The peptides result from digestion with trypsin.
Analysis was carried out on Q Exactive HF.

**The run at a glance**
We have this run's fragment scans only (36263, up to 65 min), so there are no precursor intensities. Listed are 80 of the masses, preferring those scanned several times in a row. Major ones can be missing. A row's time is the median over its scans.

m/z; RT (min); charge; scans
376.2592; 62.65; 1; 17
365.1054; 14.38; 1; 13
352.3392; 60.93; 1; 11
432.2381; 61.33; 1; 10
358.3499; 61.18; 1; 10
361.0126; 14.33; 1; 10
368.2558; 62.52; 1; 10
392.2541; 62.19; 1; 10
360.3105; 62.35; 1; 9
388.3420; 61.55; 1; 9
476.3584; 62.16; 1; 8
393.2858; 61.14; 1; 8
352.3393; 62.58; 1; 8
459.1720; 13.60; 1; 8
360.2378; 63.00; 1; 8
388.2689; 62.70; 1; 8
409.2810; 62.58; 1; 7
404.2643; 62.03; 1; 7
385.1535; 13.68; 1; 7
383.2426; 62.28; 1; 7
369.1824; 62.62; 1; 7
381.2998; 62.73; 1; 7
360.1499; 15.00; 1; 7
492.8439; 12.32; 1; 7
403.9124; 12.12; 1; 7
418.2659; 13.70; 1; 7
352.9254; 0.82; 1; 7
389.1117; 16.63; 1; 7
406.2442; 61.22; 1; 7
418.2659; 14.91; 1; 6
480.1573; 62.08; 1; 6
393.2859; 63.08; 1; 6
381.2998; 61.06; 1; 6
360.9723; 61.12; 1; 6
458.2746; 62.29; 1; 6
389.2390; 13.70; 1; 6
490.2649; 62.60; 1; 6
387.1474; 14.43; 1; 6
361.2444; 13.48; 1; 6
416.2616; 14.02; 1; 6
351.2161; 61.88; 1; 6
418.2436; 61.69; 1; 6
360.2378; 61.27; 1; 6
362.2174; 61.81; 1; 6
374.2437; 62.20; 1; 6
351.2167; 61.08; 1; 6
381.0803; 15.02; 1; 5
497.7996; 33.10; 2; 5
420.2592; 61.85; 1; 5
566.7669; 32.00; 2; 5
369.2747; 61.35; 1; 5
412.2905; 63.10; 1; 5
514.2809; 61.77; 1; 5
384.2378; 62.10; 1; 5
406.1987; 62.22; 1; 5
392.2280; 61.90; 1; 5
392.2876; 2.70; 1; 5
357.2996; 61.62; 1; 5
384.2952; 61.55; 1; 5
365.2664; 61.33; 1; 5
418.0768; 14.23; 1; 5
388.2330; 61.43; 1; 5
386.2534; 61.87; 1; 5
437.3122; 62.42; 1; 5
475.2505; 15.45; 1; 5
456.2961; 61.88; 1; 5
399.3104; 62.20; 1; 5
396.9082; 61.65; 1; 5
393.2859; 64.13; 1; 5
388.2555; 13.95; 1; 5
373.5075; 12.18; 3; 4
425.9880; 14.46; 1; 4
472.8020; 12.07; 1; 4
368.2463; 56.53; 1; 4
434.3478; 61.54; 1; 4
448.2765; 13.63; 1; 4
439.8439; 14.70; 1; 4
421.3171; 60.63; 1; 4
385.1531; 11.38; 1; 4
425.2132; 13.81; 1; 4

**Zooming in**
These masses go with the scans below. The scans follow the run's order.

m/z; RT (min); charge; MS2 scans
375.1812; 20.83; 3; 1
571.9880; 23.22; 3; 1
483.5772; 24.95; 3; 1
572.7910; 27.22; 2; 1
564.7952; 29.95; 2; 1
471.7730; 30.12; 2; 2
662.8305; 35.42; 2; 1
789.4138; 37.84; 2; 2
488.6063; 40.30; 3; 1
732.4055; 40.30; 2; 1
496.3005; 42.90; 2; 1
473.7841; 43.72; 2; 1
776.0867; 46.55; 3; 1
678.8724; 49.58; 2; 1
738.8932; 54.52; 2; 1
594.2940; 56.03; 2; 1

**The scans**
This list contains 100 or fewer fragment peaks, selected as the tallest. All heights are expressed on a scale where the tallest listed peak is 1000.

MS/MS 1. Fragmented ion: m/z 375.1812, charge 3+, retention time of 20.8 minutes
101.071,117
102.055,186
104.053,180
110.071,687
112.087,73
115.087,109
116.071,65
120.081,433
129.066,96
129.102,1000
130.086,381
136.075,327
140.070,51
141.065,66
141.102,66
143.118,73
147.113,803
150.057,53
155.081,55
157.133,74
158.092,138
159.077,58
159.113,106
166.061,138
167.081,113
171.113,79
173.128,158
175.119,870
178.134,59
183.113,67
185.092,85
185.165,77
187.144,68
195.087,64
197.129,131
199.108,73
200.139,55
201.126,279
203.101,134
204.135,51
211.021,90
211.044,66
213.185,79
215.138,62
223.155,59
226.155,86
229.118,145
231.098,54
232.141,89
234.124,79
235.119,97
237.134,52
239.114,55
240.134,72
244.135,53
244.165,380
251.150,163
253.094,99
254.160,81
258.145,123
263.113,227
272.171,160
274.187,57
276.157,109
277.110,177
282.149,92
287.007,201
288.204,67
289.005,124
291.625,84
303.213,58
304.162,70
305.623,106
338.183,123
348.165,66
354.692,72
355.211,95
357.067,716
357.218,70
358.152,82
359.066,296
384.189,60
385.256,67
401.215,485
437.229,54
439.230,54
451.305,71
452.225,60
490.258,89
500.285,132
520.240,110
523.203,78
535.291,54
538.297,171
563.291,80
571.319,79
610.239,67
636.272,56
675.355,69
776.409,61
Possible sequences:
* DHYHGLPER, 0.99
Assigned peaks:
| m/z | ion |
|---|---|
| 175.119 | y1 |
| 304.162 | y2 |
| 401.215 | y3 |
| 571.319 | y5 |
| 354.692 | y6++ |
| 253.094 | b2 |
| 277.110 | b4++ |
| 610.239 | b5 |
| 305.623 | b5++ |
| 158.092 | y1-NH3 |
| 384.189 | y3-NH3 |
| 358.152 | internal-YHG |
| 102.055 | immonium E |
| 110.071 | immonium H |
| 112.087 | immonium R-NH3 |
| 136.075 | immonium Y |

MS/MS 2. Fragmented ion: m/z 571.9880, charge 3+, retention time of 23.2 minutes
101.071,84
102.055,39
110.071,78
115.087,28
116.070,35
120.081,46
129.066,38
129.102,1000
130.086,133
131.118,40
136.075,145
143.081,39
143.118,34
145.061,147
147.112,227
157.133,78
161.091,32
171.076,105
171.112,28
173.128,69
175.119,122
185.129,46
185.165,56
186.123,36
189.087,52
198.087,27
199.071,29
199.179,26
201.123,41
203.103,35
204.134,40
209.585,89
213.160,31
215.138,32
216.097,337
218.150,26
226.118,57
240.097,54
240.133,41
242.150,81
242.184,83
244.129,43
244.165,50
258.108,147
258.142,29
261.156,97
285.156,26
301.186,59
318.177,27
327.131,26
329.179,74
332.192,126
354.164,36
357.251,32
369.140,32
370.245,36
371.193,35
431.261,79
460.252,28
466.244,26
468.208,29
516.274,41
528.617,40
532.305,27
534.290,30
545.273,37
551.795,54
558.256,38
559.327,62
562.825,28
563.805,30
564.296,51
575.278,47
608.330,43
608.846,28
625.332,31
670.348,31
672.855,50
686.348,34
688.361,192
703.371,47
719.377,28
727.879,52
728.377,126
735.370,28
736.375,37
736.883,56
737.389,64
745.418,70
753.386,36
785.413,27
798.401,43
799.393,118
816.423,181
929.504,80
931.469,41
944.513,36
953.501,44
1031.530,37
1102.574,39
Possible sequences:
* LKQELASGALKQENGK, 0.99
Assigned peaks:
| m/z | ion |
|---|---|
| 147.112 | y1 |
| 204.134 | y2 |
| 318.177 | y3 |
| 575.278 | y5 |
| 703.371 | y6 |
| 944.513 | y9 |
| 1031.530 | y10 |
| 516.274 | y10++ |
| 1102.574 | y11 |
| 551.795 | y11++ |
| 608.330 | y12++ |
| 672.855 | y13++ |
| 736.883 | y14++ |
| 534.290 | y15+++ |
| 242.184 | b2 |
| 370.245 | b3 |
| 129.102 | y1-H2O |
| 130.086 | y1-NH3 |
| 186.123 | y2-H2O |
| 558.256 | y5-NH3 |
| 686.348 | y6-NH3 |
| 727.879 | y14-H2O++ |
| 728.377 | y14-NH3++ |
| 101.071 | immonium Q |
| 102.055 | immonium E |
| 737.389 | y14++ isotope |

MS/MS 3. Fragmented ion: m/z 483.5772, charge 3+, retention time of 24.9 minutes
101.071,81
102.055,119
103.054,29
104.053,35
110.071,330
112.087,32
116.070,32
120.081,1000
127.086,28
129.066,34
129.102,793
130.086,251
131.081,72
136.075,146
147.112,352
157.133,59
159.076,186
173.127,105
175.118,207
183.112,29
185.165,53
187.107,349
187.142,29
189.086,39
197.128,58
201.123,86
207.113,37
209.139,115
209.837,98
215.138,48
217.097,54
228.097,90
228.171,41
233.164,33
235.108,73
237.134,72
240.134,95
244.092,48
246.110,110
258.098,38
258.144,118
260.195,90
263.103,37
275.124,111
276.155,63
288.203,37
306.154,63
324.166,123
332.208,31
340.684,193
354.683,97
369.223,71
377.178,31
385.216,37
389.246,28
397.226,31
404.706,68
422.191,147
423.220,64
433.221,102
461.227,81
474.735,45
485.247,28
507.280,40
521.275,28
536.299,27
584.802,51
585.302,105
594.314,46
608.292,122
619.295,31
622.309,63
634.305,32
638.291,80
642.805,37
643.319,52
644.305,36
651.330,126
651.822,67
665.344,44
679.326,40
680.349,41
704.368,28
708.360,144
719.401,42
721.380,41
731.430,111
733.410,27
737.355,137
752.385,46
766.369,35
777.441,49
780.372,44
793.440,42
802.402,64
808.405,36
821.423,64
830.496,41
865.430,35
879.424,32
Possible sequences:
* FDQQKHEIFEK, 0.99
Assigned peaks:
| m/z | ion |
|---|---|
| 147.112 | y1 |
| 276.155 | y2 |
| 423.220 | y3 |
| 536.299 | y4 |
| 665.344 | y5 |
| 802.402 | y6 |
| 651.330 | y10++ |
| 263.103 | b2 |
| 324.166 | b5++ |
| 651.822 | b10++ |
| 129.102 | y1-H2O |
| 130.086 | y1-NH3 |
| 258.144 | y2-H2O |
| 521.275 | y8-NH3++ |
| 584.802 | y9-H2O++ |
| 585.302 | y9-NH3++ |
| 766.369 | b6-H2O |
| 642.805 | b10-H2O++ |
| 235.108 | a2 |
| 385.216 | internal-QQK |
| 101.071 | immonium Q |
| 102.055 | immonium E |
| 110.071 | immonium H |
| 120.081 | immonium F |
Likely interfering peptide: TGSLFHHPA [z=2] - b2 159.076, y2 187.107, b3 246.110, y4 461.227, y5 608.292, b6 643.319, y6 721.380, b7 780.372, y7 808.405, y8 865.430

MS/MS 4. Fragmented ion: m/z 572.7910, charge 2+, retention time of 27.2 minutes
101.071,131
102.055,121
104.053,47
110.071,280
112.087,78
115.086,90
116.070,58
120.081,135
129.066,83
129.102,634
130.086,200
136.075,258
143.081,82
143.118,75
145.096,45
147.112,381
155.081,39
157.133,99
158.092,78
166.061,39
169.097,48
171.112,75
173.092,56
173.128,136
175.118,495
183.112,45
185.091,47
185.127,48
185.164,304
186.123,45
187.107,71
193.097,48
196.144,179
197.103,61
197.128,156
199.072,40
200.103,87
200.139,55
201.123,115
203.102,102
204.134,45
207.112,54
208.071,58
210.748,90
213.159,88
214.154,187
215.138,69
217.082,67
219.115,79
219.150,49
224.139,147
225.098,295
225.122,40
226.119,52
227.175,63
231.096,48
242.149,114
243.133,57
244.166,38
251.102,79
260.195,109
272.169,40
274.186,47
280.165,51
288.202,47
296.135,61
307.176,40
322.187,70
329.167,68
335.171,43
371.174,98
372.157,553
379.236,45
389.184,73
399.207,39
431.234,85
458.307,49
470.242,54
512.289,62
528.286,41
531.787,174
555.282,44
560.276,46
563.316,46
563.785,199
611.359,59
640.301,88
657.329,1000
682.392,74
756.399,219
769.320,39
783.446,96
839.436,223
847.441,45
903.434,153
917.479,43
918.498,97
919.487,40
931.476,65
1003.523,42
Possible sequences:
* QLM(+15.99)VPEQQR, 0.99
Assigned peaks:
| m/z | ion |
|---|---|
| 175.118 | y1 |
| 431.234 | y3 |
| 560.276 | y4 |
| 657.329 | y5 |
| 329.167 | y5++ |
| 756.399 | y6 |
| 903.434 | y7 |
| 242.149 | b2 |
| 389.184 | b3 |
| 158.092 | y1-NH3 |
| 640.301 | y5-NH3 |
| 839.436 | y7-CH4SO |
| 224.139 | b2-H2O |
| 225.122 | b2-NH3 |
| 371.174 | b3-H2O |
| 372.157 | b3-NH3 |
| 470.242 | b4-H2O |
| 101.071 | a1 |
| 214.154 | a2 |
| 563.785 | prec-H2O++ |
| 102.055 | immonium E |
| 104.053 | immonium M |
| 112.087 | immonium R-NH3 |

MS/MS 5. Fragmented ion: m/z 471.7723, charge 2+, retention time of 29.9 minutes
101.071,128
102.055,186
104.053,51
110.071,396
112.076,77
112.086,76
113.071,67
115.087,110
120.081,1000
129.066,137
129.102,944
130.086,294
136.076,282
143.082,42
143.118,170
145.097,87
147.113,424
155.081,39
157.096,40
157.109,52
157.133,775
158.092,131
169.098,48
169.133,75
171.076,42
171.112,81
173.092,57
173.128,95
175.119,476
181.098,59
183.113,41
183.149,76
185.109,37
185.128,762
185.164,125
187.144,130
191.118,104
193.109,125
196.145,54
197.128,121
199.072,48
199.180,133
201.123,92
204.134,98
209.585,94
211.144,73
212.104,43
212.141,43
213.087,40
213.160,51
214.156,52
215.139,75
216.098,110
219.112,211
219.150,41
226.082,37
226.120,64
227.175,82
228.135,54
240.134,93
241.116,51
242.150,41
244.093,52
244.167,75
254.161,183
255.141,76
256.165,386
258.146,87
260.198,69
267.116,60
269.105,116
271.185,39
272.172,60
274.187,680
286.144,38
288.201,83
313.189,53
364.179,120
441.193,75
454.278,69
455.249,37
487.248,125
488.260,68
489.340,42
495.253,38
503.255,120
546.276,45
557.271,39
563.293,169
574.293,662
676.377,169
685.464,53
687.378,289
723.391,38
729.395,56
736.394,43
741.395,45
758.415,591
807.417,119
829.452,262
Possible sequences:
* LAAIANDVR, 0.99
Assigned peaks:
| m/z | ion |
|---|---|
| 175.119 | y1 |
| 274.187 | y2 |
| 503.255 | y4 |
| 574.293 | y5 |
| 687.378 | y6 |
| 758.415 | y7 |
| 829.452 | y8 |
| 185.128 | b2 |
| 256.165 | b3 |
| 157.109 | y1-H2O |
| 158.092 | y1-NH3 |
| 557.271 | y5-NH3 |
| 741.395 | y7-NH3 |
| 157.133 | a2 |
| 112.086 | immonium R-NH3 |

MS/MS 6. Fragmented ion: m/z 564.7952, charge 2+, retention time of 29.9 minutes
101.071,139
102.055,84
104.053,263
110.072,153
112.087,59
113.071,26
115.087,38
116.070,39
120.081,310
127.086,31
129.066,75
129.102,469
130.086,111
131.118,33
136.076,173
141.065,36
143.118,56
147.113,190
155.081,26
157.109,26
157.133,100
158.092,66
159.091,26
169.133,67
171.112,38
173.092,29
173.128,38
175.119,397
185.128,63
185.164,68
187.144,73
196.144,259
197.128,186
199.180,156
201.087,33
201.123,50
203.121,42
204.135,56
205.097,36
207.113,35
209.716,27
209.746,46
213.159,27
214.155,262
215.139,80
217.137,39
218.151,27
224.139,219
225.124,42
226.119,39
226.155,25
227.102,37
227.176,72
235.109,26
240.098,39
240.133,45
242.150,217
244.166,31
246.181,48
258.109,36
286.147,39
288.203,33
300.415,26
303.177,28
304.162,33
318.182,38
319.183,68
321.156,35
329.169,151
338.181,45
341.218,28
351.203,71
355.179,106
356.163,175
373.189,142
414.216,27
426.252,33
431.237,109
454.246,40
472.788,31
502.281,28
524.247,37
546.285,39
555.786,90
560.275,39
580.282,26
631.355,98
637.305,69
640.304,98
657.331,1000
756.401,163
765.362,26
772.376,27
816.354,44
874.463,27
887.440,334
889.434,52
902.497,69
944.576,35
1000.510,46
Against scan 4, the neutral mass is about 15.99 Da lighter. The peaks in common include that scan's b2, y1, y3, y4, y5, y5++ and y6. Moved by the same mass: scan 4's b3 to 373.189, y7 to 887.440.
Possible sequences:
* QLMVPEQQR, 0.99
Assigned peaks:
| m/z | ion |
|---|---|
| 175.119 | y1 |
| 303.177 | y2 |
| 431.237 | y3 |
| 560.275 | y4 |
| 657.331 | y5 |
| 329.169 | y5++ |
| 756.401 | y6 |
| 887.440 | y7 |
| 242.150 | b2 |
| 373.189 | b3 |
| 157.109 | y1-H2O |
| 158.092 | y1-NH3 |
| 640.304 | y5-NH3 |
| 224.139 | b2-H2O |
| 225.124 | b2-NH3 |
| 355.179 | b3-H2O |
| 356.163 | b3-NH3 |
| 454.246 | b4-H2O |
| 101.071 | a1 |
| 214.155 | a2 |
| 555.786 | prec-H2O++ |
| 169.133 | internal-VP-CO |
| 197.128 | internal-VP |
| 227.102 | internal-PE |
| 240.098 | internal-EQ-H2O |
| 258.109 | internal-EQ |
| 102.055 | immonium E |
| 104.053 | immonium M |
| 112.087 | immonium R-NH3 |

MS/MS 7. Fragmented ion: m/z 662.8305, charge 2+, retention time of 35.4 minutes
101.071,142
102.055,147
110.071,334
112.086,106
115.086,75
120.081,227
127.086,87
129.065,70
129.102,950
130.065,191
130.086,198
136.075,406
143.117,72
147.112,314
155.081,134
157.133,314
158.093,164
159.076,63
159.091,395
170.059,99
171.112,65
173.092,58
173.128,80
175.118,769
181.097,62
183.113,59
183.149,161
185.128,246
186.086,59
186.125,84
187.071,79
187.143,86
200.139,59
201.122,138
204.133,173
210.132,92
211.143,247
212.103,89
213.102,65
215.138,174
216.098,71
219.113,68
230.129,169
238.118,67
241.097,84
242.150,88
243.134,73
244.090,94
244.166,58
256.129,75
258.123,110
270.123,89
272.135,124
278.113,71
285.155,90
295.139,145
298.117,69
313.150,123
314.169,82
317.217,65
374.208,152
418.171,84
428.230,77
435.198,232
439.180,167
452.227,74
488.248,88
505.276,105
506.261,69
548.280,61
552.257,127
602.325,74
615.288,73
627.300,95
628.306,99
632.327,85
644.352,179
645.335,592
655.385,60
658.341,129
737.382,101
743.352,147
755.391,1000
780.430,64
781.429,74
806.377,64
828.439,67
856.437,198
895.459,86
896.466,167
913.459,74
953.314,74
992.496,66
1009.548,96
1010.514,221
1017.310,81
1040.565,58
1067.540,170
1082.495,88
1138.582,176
Possible sequences:
* WAGPGTPPEDIGK, 0.99
Assigned peaks:
| m/z | ion |
|---|---|
| 147.112 | y1 |
| 204.133 | y2 |
| 317.217 | y3 |
| 658.341 | y6 |
| 755.391 | y7 |
| 856.437 | y8 |
| 913.459 | y9 |
| 1010.514 | y10 |
| 1067.540 | y11 |
| 258.123 | b2 |
| 129.102 | y1-H2O |
| 130.086 | y1-NH3 |
| 186.125 | y2-H2O |
| 737.382 | y7-H2O |
| 992.496 | y10-H2O |
| 552.257 | b6-H2O |
| 230.129 | a2 |
| 212.103 | internal-GPG |
| 238.118 | internal-PGT-H2O |
| 256.129 | internal-PGT |
| 313.150 | internal-GPGT |
| 439.180 | internal-PPED |
| 102.055 | immonium E |
| 159.091 | immonium W |

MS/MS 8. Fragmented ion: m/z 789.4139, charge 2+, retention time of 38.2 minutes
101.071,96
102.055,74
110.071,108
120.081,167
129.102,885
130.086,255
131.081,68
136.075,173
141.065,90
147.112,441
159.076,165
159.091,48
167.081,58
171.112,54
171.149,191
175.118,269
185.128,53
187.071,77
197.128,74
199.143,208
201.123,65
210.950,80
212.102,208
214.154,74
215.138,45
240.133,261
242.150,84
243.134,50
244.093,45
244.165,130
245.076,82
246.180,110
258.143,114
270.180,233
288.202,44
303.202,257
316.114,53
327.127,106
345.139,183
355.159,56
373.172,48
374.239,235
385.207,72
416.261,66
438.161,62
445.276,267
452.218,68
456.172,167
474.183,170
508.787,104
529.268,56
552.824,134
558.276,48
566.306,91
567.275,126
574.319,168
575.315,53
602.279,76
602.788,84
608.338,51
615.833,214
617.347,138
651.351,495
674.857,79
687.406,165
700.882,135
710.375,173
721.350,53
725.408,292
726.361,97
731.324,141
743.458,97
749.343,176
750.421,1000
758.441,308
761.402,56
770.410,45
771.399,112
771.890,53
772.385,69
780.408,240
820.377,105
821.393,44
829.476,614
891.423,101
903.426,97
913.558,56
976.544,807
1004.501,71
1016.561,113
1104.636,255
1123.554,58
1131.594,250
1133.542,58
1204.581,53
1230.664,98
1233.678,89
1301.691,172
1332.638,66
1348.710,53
Possible sequences:
* GTADEKFAALEAAGVK, 0.99
Assigned peaks:
| m/z | ion |
|---|---|
| 147.112 | y1 |
| 246.180 | y2 |
| 303.202 | y3 |
| 374.239 | y4 |
| 445.276 | y5 |
| 574.319 | y6 |
| 687.406 | y7 |
| 758.441 | y8 |
| 829.476 | y9 |
| 976.544 | y10 |
| 1104.636 | y11 |
| 552.824 | y11++ |
| 1233.678 | y12 |
| 617.347 | y12++ |
| 1348.710 | y13 |
| 674.857 | y13++ |
| 710.375 | y14++ |
| 159.076 | b2 |
| 345.139 | b4 |
| 474.183 | b5 |
| 602.279 | b6 |
| 749.343 | b7 |
| 820.377 | b8 |
| 891.423 | b9 |
| 1004.501 | b10 |
| 1133.542 | b11 |
| 567.275 | b11++ |
| 1204.581 | b12 |
| 602.788 | b12++ |
| 1332.638 | b14 |
| 129.102 | y1-H2O |
| 130.086 | y1-NH3 |
| 608.338 | y12-H2O++ |
| 141.065 | b2-H2O |
| 212.102 | b3-H2O |
| 327.127 | b4-H2O |
| 456.172 | b5-H2O |
| 558.276 | b11-H2O++ |
| 131.081 | a2 |
| 721.350 | a7 |
| 780.408 | prec-H2O++ |
| 185.128 | internal-AL |
| 187.071 | internal-AD |
| 215.138 | internal-LE-CO |
| 240.133 | internal-EK-H2O |
| 243.134 | internal-LE |
| 245.076 | internal-DE |
| 258.143 | internal-EK |
| 316.114 | internal-ADE |
| 355.159 | internal-DEK-H2O |
| 373.172 | internal-DEK |
| 385.207 | internal-AALE |
| 102.055 | immonium E |
| 120.081 | immonium F |

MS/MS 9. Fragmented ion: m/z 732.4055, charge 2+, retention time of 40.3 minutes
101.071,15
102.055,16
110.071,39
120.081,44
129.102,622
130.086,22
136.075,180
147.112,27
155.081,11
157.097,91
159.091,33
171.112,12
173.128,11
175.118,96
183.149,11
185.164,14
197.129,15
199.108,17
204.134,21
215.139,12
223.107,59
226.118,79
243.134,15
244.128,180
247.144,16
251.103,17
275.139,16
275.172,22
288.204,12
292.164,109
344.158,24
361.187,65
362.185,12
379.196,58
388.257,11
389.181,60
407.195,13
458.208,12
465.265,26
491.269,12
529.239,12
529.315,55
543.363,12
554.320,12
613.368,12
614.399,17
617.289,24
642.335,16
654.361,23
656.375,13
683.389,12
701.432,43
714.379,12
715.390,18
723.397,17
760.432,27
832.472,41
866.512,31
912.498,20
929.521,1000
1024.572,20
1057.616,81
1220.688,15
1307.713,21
Possible sequences:
* GVSYKPMSAAALLR, 0.99
Assigned peaks:
| m/z | ion |
|---|---|
| 175.118 | y1 |
| 288.204 | y2 |
| 543.363 | y5 |
| 614.399 | y6 |
| 701.432 | y7 |
| 832.472 | y8 |
| 929.521 | y9 |
| 465.265 | y9++ |
| 1057.616 | y10 |
| 529.315 | y10++ |
| 1220.688 | y11 |
| 1307.713 | y12 |
| 654.361 | y12++ |
| 157.097 | b2 |
| 244.128 | b3 |
| 407.195 | b4 |
| 912.498 | y9-NH3 |
| 226.118 | b3-H2O |
| 389.181 | b4-H2O |
| 129.102 | a2 |
| 379.196 | a4 |
| 723.397 | prec-H2O++ |
| 223.107 | internal-SY-CO |
| 251.103 | internal-SY |
| 292.164 | internal-YK |
| 458.208 | internal-PMSAA |
| 136.075 | immonium Y |

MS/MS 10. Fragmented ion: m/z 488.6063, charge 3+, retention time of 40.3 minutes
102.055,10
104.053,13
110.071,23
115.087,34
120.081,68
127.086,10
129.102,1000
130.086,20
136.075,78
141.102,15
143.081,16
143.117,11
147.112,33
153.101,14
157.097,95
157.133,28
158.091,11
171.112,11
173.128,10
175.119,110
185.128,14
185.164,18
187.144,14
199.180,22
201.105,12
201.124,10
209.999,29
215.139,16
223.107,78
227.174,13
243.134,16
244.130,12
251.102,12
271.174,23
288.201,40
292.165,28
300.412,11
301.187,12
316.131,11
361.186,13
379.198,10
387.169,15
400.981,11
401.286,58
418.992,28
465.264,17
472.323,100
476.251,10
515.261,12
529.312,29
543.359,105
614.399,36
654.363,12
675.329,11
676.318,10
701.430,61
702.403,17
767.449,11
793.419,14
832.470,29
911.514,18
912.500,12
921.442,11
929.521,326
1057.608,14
The same neutral mass as scan 9, in a different charge state and at about the same time. The peaks in common include that scan's y6, y7, y8, y9, y9++, y10, y10++ and y12++.
Possible sequences:
* GVSYKPMSAAALLR, 0.99
Assigned peaks:
| m/z | ion |
|---|---|
| 175.119 | y1 |
| 288.201 | y2 |
| 401.286 | y3 |
| 472.323 | y4 |
| 543.359 | y5 |
| 614.399 | y6 |
| 701.430 | y7 |
| 832.470 | y8 |
| 929.521 | y9 |
| 465.264 | y9++ |
| 1057.608 | y10 |
| 529.312 | y10++ |
| 654.363 | y12++ |
| 157.097 | b2 |
| 244.130 | b3 |
| 921.442 | b9 |
| 158.091 | y1-NH3 |
| 271.174 | y2-NH3 |
| 911.514 | y9-H2O |
| 912.500 | y9-NH3 |
| 129.102 | a2 |
| 115.087 | internal-AA-CO |
| 143.081 | internal-AA |
| 157.133 | internal-AL-CO |
| 185.128 | internal-AL |
| 199.180 | internal-LL-CO |
| 223.107 | internal-SY-CO |
| 227.174 | internal-LL |
| 251.102 | internal-SY |
| 292.165 | internal-YK |
| 316.131 | internal-PMS |
| 361.186 | internal-SYK-H2O |
| 379.198 | internal-SYK |
| 387.169 | internal-PMSA |
| 476.251 | internal-SYKP |
| 104.053 | immonium M |
| 136.075 | immonium Y |

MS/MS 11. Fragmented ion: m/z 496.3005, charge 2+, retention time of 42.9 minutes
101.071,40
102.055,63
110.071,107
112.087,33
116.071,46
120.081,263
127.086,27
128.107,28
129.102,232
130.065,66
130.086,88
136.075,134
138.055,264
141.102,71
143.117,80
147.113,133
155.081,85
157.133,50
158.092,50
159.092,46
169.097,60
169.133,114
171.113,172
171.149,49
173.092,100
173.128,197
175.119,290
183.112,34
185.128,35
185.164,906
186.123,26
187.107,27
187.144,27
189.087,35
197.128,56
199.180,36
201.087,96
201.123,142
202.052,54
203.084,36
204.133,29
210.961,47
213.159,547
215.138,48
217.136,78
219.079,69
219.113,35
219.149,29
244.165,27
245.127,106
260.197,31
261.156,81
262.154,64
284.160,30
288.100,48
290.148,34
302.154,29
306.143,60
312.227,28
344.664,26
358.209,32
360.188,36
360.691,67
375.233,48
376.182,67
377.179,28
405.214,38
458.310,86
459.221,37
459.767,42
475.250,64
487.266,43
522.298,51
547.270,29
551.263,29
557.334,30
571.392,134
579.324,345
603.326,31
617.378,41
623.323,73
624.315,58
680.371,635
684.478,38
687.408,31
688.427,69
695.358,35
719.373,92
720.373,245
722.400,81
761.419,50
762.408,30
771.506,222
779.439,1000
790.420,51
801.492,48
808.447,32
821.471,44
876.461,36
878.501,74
Possible sequences:
* LVVTGFISR, 0.99
Assigned peaks:
| m/z | ion |
|---|---|
| 175.119 | y1 |
| 262.154 | y2 |
| 375.233 | y3 |
| 522.298 | y4 |
| 579.324 | y5 |
| 680.371 | y6 |
| 779.439 | y7 |
| 878.501 | y8 |
| 213.159 | b2 |
| 312.227 | b3 |
| 158.092 | y1-NH3 |
| 358.209 | y3-NH3 |
| 762.408 | y7-NH3 |
| 185.164 | a2 |
| 173.128 | internal-VT-CO |
| 183.112 | internal-VT-H2O |
| 201.123 | internal-VT |
| 306.143 | internal-TGF |
| 405.214 | internal-VTGF |
| 112.087 | immonium R-NH3 |
| 120.081 | immonium F |

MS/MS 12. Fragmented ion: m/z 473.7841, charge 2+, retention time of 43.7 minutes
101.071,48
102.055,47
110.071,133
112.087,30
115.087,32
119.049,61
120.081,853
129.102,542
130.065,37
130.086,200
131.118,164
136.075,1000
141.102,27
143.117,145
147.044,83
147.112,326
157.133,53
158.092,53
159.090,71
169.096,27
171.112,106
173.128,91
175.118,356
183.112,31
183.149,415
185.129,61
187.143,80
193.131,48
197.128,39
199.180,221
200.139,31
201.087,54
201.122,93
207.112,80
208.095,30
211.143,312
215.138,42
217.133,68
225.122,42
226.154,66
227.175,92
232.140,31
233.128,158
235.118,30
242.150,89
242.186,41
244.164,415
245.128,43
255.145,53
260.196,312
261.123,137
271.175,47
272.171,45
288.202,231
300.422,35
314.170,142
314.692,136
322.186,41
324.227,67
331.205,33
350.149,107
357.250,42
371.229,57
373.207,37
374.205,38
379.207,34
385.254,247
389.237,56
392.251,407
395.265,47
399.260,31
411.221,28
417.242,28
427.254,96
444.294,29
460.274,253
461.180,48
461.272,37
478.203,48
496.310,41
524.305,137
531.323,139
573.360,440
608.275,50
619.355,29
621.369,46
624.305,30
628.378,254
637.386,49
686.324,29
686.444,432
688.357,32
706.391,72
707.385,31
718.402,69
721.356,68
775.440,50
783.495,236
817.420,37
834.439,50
Possible sequences:
* YPLIAELK, 0.99
Assigned peaks:
| m/z | ion |
|---|---|
| 147.112 | y1 |
| 260.196 | y2 |
| 389.237 | y3 |
| 460.274 | y4 |
| 573.360 | y5 |
| 686.444 | y6 |
| 783.495 | y7 |
| 392.251 | y7++ |
| 261.123 | b2 |
| 374.205 | b3 |
| 129.102 | y1-H2O |
| 130.086 | y1-NH3 |
| 242.186 | y2-H2O |
| 371.229 | y3-H2O |
| 233.128 | a2 |
| 314.170 | internal-IAE |
| 324.227 | internal-PLI |
| 395.265 | internal-PLIA |
| 427.254 | internal-LIAE |
| 524.305 | internal-PLIAE |
| 637.386 | internal-PLIAEL |
| 102.055 | immonium E |
| 136.075 | immonium Y |

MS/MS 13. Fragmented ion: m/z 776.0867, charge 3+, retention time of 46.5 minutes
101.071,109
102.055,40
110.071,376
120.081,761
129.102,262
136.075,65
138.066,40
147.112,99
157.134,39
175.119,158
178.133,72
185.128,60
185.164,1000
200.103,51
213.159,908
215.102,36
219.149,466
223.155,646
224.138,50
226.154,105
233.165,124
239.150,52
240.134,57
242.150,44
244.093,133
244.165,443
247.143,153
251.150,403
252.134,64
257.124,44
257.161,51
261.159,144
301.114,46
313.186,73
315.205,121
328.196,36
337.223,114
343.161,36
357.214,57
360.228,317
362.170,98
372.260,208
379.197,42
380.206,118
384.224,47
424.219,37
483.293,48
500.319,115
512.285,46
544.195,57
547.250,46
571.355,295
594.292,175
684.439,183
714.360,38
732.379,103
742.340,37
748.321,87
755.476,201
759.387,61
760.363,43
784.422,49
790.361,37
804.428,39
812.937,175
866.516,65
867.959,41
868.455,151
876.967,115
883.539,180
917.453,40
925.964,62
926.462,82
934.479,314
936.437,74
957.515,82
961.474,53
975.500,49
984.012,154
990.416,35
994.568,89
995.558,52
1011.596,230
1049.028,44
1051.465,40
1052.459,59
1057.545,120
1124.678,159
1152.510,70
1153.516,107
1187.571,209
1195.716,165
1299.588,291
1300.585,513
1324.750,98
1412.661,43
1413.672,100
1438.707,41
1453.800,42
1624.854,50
Possible sequences:
* VLFVDQGNEEALQQALAQKPK, 0.99
Assigned peaks:
| m/z | ion |
|---|---|
| 147.112 | y1 |
| 244.165 | y2 |
| 372.260 | y3 |
| 500.319 | y4 |
| 571.355 | y5 |
| 684.439 | y6 |
| 755.476 | y7 |
| 883.539 | y8 |
| 1011.596 | y9 |
| 1124.678 | y10 |
| 1195.716 | y11 |
| 1324.750 | y12 |
| 1453.800 | y13 |
| 784.422 | y14++ |
| 1624.854 | y15 |
| 812.937 | y15++ |
| 876.967 | y16++ |
| 934.479 | y17++ |
| 984.012 | y18++ |
| 1057.545 | y19++ |
| 213.159 | b2 |
| 360.228 | b3 |
| 129.102 | y1-H2O |
| 226.154 | y2-H2O |
| 483.293 | y4-NH3 |
| 242.150 | y4-NH3++ |
| 866.516 | y8-NH3 |
| 994.568 | y9-NH3 |
| 804.428 | y15-NH3++ |
| 867.959 | y16-H2O++ |
| 868.455 | y16-NH3++ |
| 925.964 | y17-NH3++ |
| 975.500 | y18-NH3++ |
| 1049.028 | y19-NH3++ |
| 185.164 | a2 |
| 157.134 | internal-AL-CO |
| 185.128 | internal-AL |
| 200.103 | internal-QA |
| 215.102 | internal-VD |
| 219.149 | internal-FV-CO |
| 233.165 | internal-LF-CO |
| 244.093 | internal-DQ |
| 247.143 | internal-FV |
| 257.124 | internal-QQ |
| 257.161 | internal-QK |
| 261.159 | internal-LF |
| 301.114 | internal-DQG |
| 313.186 | internal-ALQ |
| 328.196 | internal-AQK |
| 343.161 | internal-VDQ |
| 362.170 | internal-FVD |
| 384.224 | internal-QALA |
| 101.071 | immonium Q |
| 102.055 | immonium E |
| 120.081 | immonium F |
| 926.462 | y17-NH3++ isotope |
Likely interfering peptide: HIFTDFEELAGDR [z=2] - y1 175.119, b2 251.150, y8 936.437, y9 1051.465, y10 1152.510, y11 1299.588, y12 1412.661

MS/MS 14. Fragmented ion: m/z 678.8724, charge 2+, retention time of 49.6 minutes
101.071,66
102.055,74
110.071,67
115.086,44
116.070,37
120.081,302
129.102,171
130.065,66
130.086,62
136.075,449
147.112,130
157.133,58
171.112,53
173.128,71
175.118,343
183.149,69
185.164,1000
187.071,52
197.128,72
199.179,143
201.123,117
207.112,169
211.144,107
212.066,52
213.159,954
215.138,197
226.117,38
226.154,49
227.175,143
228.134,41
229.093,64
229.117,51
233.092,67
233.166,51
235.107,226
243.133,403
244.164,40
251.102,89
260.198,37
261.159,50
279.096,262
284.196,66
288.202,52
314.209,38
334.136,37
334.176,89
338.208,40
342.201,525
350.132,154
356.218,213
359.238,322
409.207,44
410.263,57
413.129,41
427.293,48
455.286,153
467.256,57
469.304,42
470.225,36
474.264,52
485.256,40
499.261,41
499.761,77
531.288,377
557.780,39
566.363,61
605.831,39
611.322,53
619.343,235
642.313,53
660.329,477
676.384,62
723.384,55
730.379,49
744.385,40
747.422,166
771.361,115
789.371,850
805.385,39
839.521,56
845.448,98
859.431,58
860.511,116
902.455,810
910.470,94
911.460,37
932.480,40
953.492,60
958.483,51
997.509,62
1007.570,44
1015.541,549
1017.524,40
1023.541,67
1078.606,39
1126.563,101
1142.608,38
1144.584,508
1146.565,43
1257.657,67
Possible sequences:
* VLELLEQ(+0.98)GDALR, 0.99
Assigned peaks:
| m/z | ion |
|---|---|
| 175.118 | y1 |
| 288.202 | y2 |
| 359.238 | y3 |
| 474.264 | y4 |
| 531.288 | y5 |
| 660.329 | y6 |
| 789.371 | y7 |
| 902.455 | y8 |
| 1015.541 | y9 |
| 1144.584 | y10 |
| 1257.657 | y11 |
| 213.159 | b2 |
| 342.201 | b3 |
| 455.286 | b4 |
| 642.313 | y6-H2O |
| 771.361 | y7-H2O |
| 499.761 | y9-NH3++ |
| 1126.563 | y10-H2O |
| 185.164 | a2 |
| 314.209 | a3 |
| 427.293 | a4 |
| 187.071 | internal-Q(+0.98)G |
| 199.179 | internal-LL-CO |
| 215.138 | internal-LE-CO |
| 227.175 | internal-LL |
| 243.133 | internal-LE |
| 338.208 | internal-LEL-H2O |
| 356.218 | internal-LEL |
| 469.304 | internal-LELL |
| 485.256 | internal-ELLE |
| 102.055 | immonium E |

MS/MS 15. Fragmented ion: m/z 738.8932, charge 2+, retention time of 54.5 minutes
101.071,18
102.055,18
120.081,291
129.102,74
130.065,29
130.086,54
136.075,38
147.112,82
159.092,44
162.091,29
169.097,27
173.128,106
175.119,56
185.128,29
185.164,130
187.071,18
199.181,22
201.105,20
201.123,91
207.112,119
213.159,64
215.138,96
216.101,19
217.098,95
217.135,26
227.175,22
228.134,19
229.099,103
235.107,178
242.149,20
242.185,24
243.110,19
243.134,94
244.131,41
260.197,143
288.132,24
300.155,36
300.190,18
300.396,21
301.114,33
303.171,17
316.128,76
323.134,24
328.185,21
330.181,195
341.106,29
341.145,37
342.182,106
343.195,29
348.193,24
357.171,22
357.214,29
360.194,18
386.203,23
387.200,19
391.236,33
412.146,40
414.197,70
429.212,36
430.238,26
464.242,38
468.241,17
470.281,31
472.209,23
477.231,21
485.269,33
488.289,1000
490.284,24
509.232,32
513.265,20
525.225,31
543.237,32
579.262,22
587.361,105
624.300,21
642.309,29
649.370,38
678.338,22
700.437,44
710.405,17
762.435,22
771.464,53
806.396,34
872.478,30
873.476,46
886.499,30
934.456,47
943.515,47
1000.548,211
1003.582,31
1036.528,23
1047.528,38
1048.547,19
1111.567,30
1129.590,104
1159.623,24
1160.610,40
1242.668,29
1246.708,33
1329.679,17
Possible sequences:
* FSLEGGDALVPMLK, 0.99
Assigned peaks:
| m/z | ion |
|---|---|
| 147.112 | y1 |
| 260.197 | y2 |
| 391.236 | y3 |
| 488.289 | y4 |
| 587.361 | y5 |
| 700.437 | y6 |
| 886.499 | y8 |
| 943.515 | y9 |
| 1000.548 | y10 |
| 1129.590 | y11 |
| 1242.668 | y12 |
| 235.107 | b2 |
| 348.193 | b3 |
| 477.231 | b4 |
| 129.102 | y1-H2O |
| 130.086 | y1-NH3 |
| 242.185 | y2-H2O |
| 470.281 | y4-H2O |
| 1111.567 | y11-H2O |
| 217.098 | b2-H2O |
| 330.181 | b3-H2O |
| 207.112 | a2 |
| 173.128 | internal-SL-CO |
| 185.128 | internal-AL |
| 185.164 | internal-LV-CO |
| 187.071 | internal-EG |
| 201.105 | internal-PM-CO |
| 201.123 | internal-SL |
| 213.159 | internal-LV |
| 215.138 | internal-LE-CO |
| 229.099 | internal-PM |
| 243.134 | internal-LE |
| 300.155 | internal-LEG |
| 301.114 | internal-GGDA |
| 342.182 | internal-PML |
| 102.055 | immonium E |
| 120.081 | immonium F |

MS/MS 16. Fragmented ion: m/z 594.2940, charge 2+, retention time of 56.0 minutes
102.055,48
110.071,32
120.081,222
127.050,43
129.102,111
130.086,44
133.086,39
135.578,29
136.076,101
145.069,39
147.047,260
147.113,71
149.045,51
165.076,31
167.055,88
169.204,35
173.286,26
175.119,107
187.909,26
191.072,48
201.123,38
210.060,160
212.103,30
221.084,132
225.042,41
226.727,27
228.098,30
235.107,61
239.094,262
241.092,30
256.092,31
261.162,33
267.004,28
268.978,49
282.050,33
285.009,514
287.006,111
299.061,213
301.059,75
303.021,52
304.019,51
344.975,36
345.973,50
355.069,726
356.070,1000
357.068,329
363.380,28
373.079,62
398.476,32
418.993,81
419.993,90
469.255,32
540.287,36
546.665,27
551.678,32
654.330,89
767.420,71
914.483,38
Possible sequences:
* GTDFLNAFFR, 0.90
Assigned peaks:
| m/z | ion |
|---|---|
| 175.119 | y1 |
| 469.255 | y3 |
| 540.287 | y4 |
| 654.330 | y5 |
| 767.420 | y6 |
| 914.483 | y7 |
| 256.092 | b3-H2O |
| 120.081 | immonium F |

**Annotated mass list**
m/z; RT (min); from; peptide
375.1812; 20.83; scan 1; DHYHGLPER
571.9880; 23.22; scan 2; LKQELASGALKQENGK
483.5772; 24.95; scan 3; FDQQKHEIFEK
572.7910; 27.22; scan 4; QLM(+15.99)VPEQQR
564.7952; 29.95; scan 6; QLMVPEQQR
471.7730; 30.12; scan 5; LAAIANDVR
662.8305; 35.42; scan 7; WAGPGTPPEDIGK
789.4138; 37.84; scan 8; GTADEKFAALEAAGVK
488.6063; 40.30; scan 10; GVSYKPMSAAALLR
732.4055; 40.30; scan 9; GVSYKPMSAAALLR
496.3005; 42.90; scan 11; LVVTGFISR
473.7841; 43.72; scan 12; YPLIAELK
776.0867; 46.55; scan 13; VLFVDQGNEEALQQALAQKPK
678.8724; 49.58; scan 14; VLELLEQ(+0.98)GDALR
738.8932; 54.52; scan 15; FSLEGGDALVPMLK
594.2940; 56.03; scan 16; GTDFLNAFFR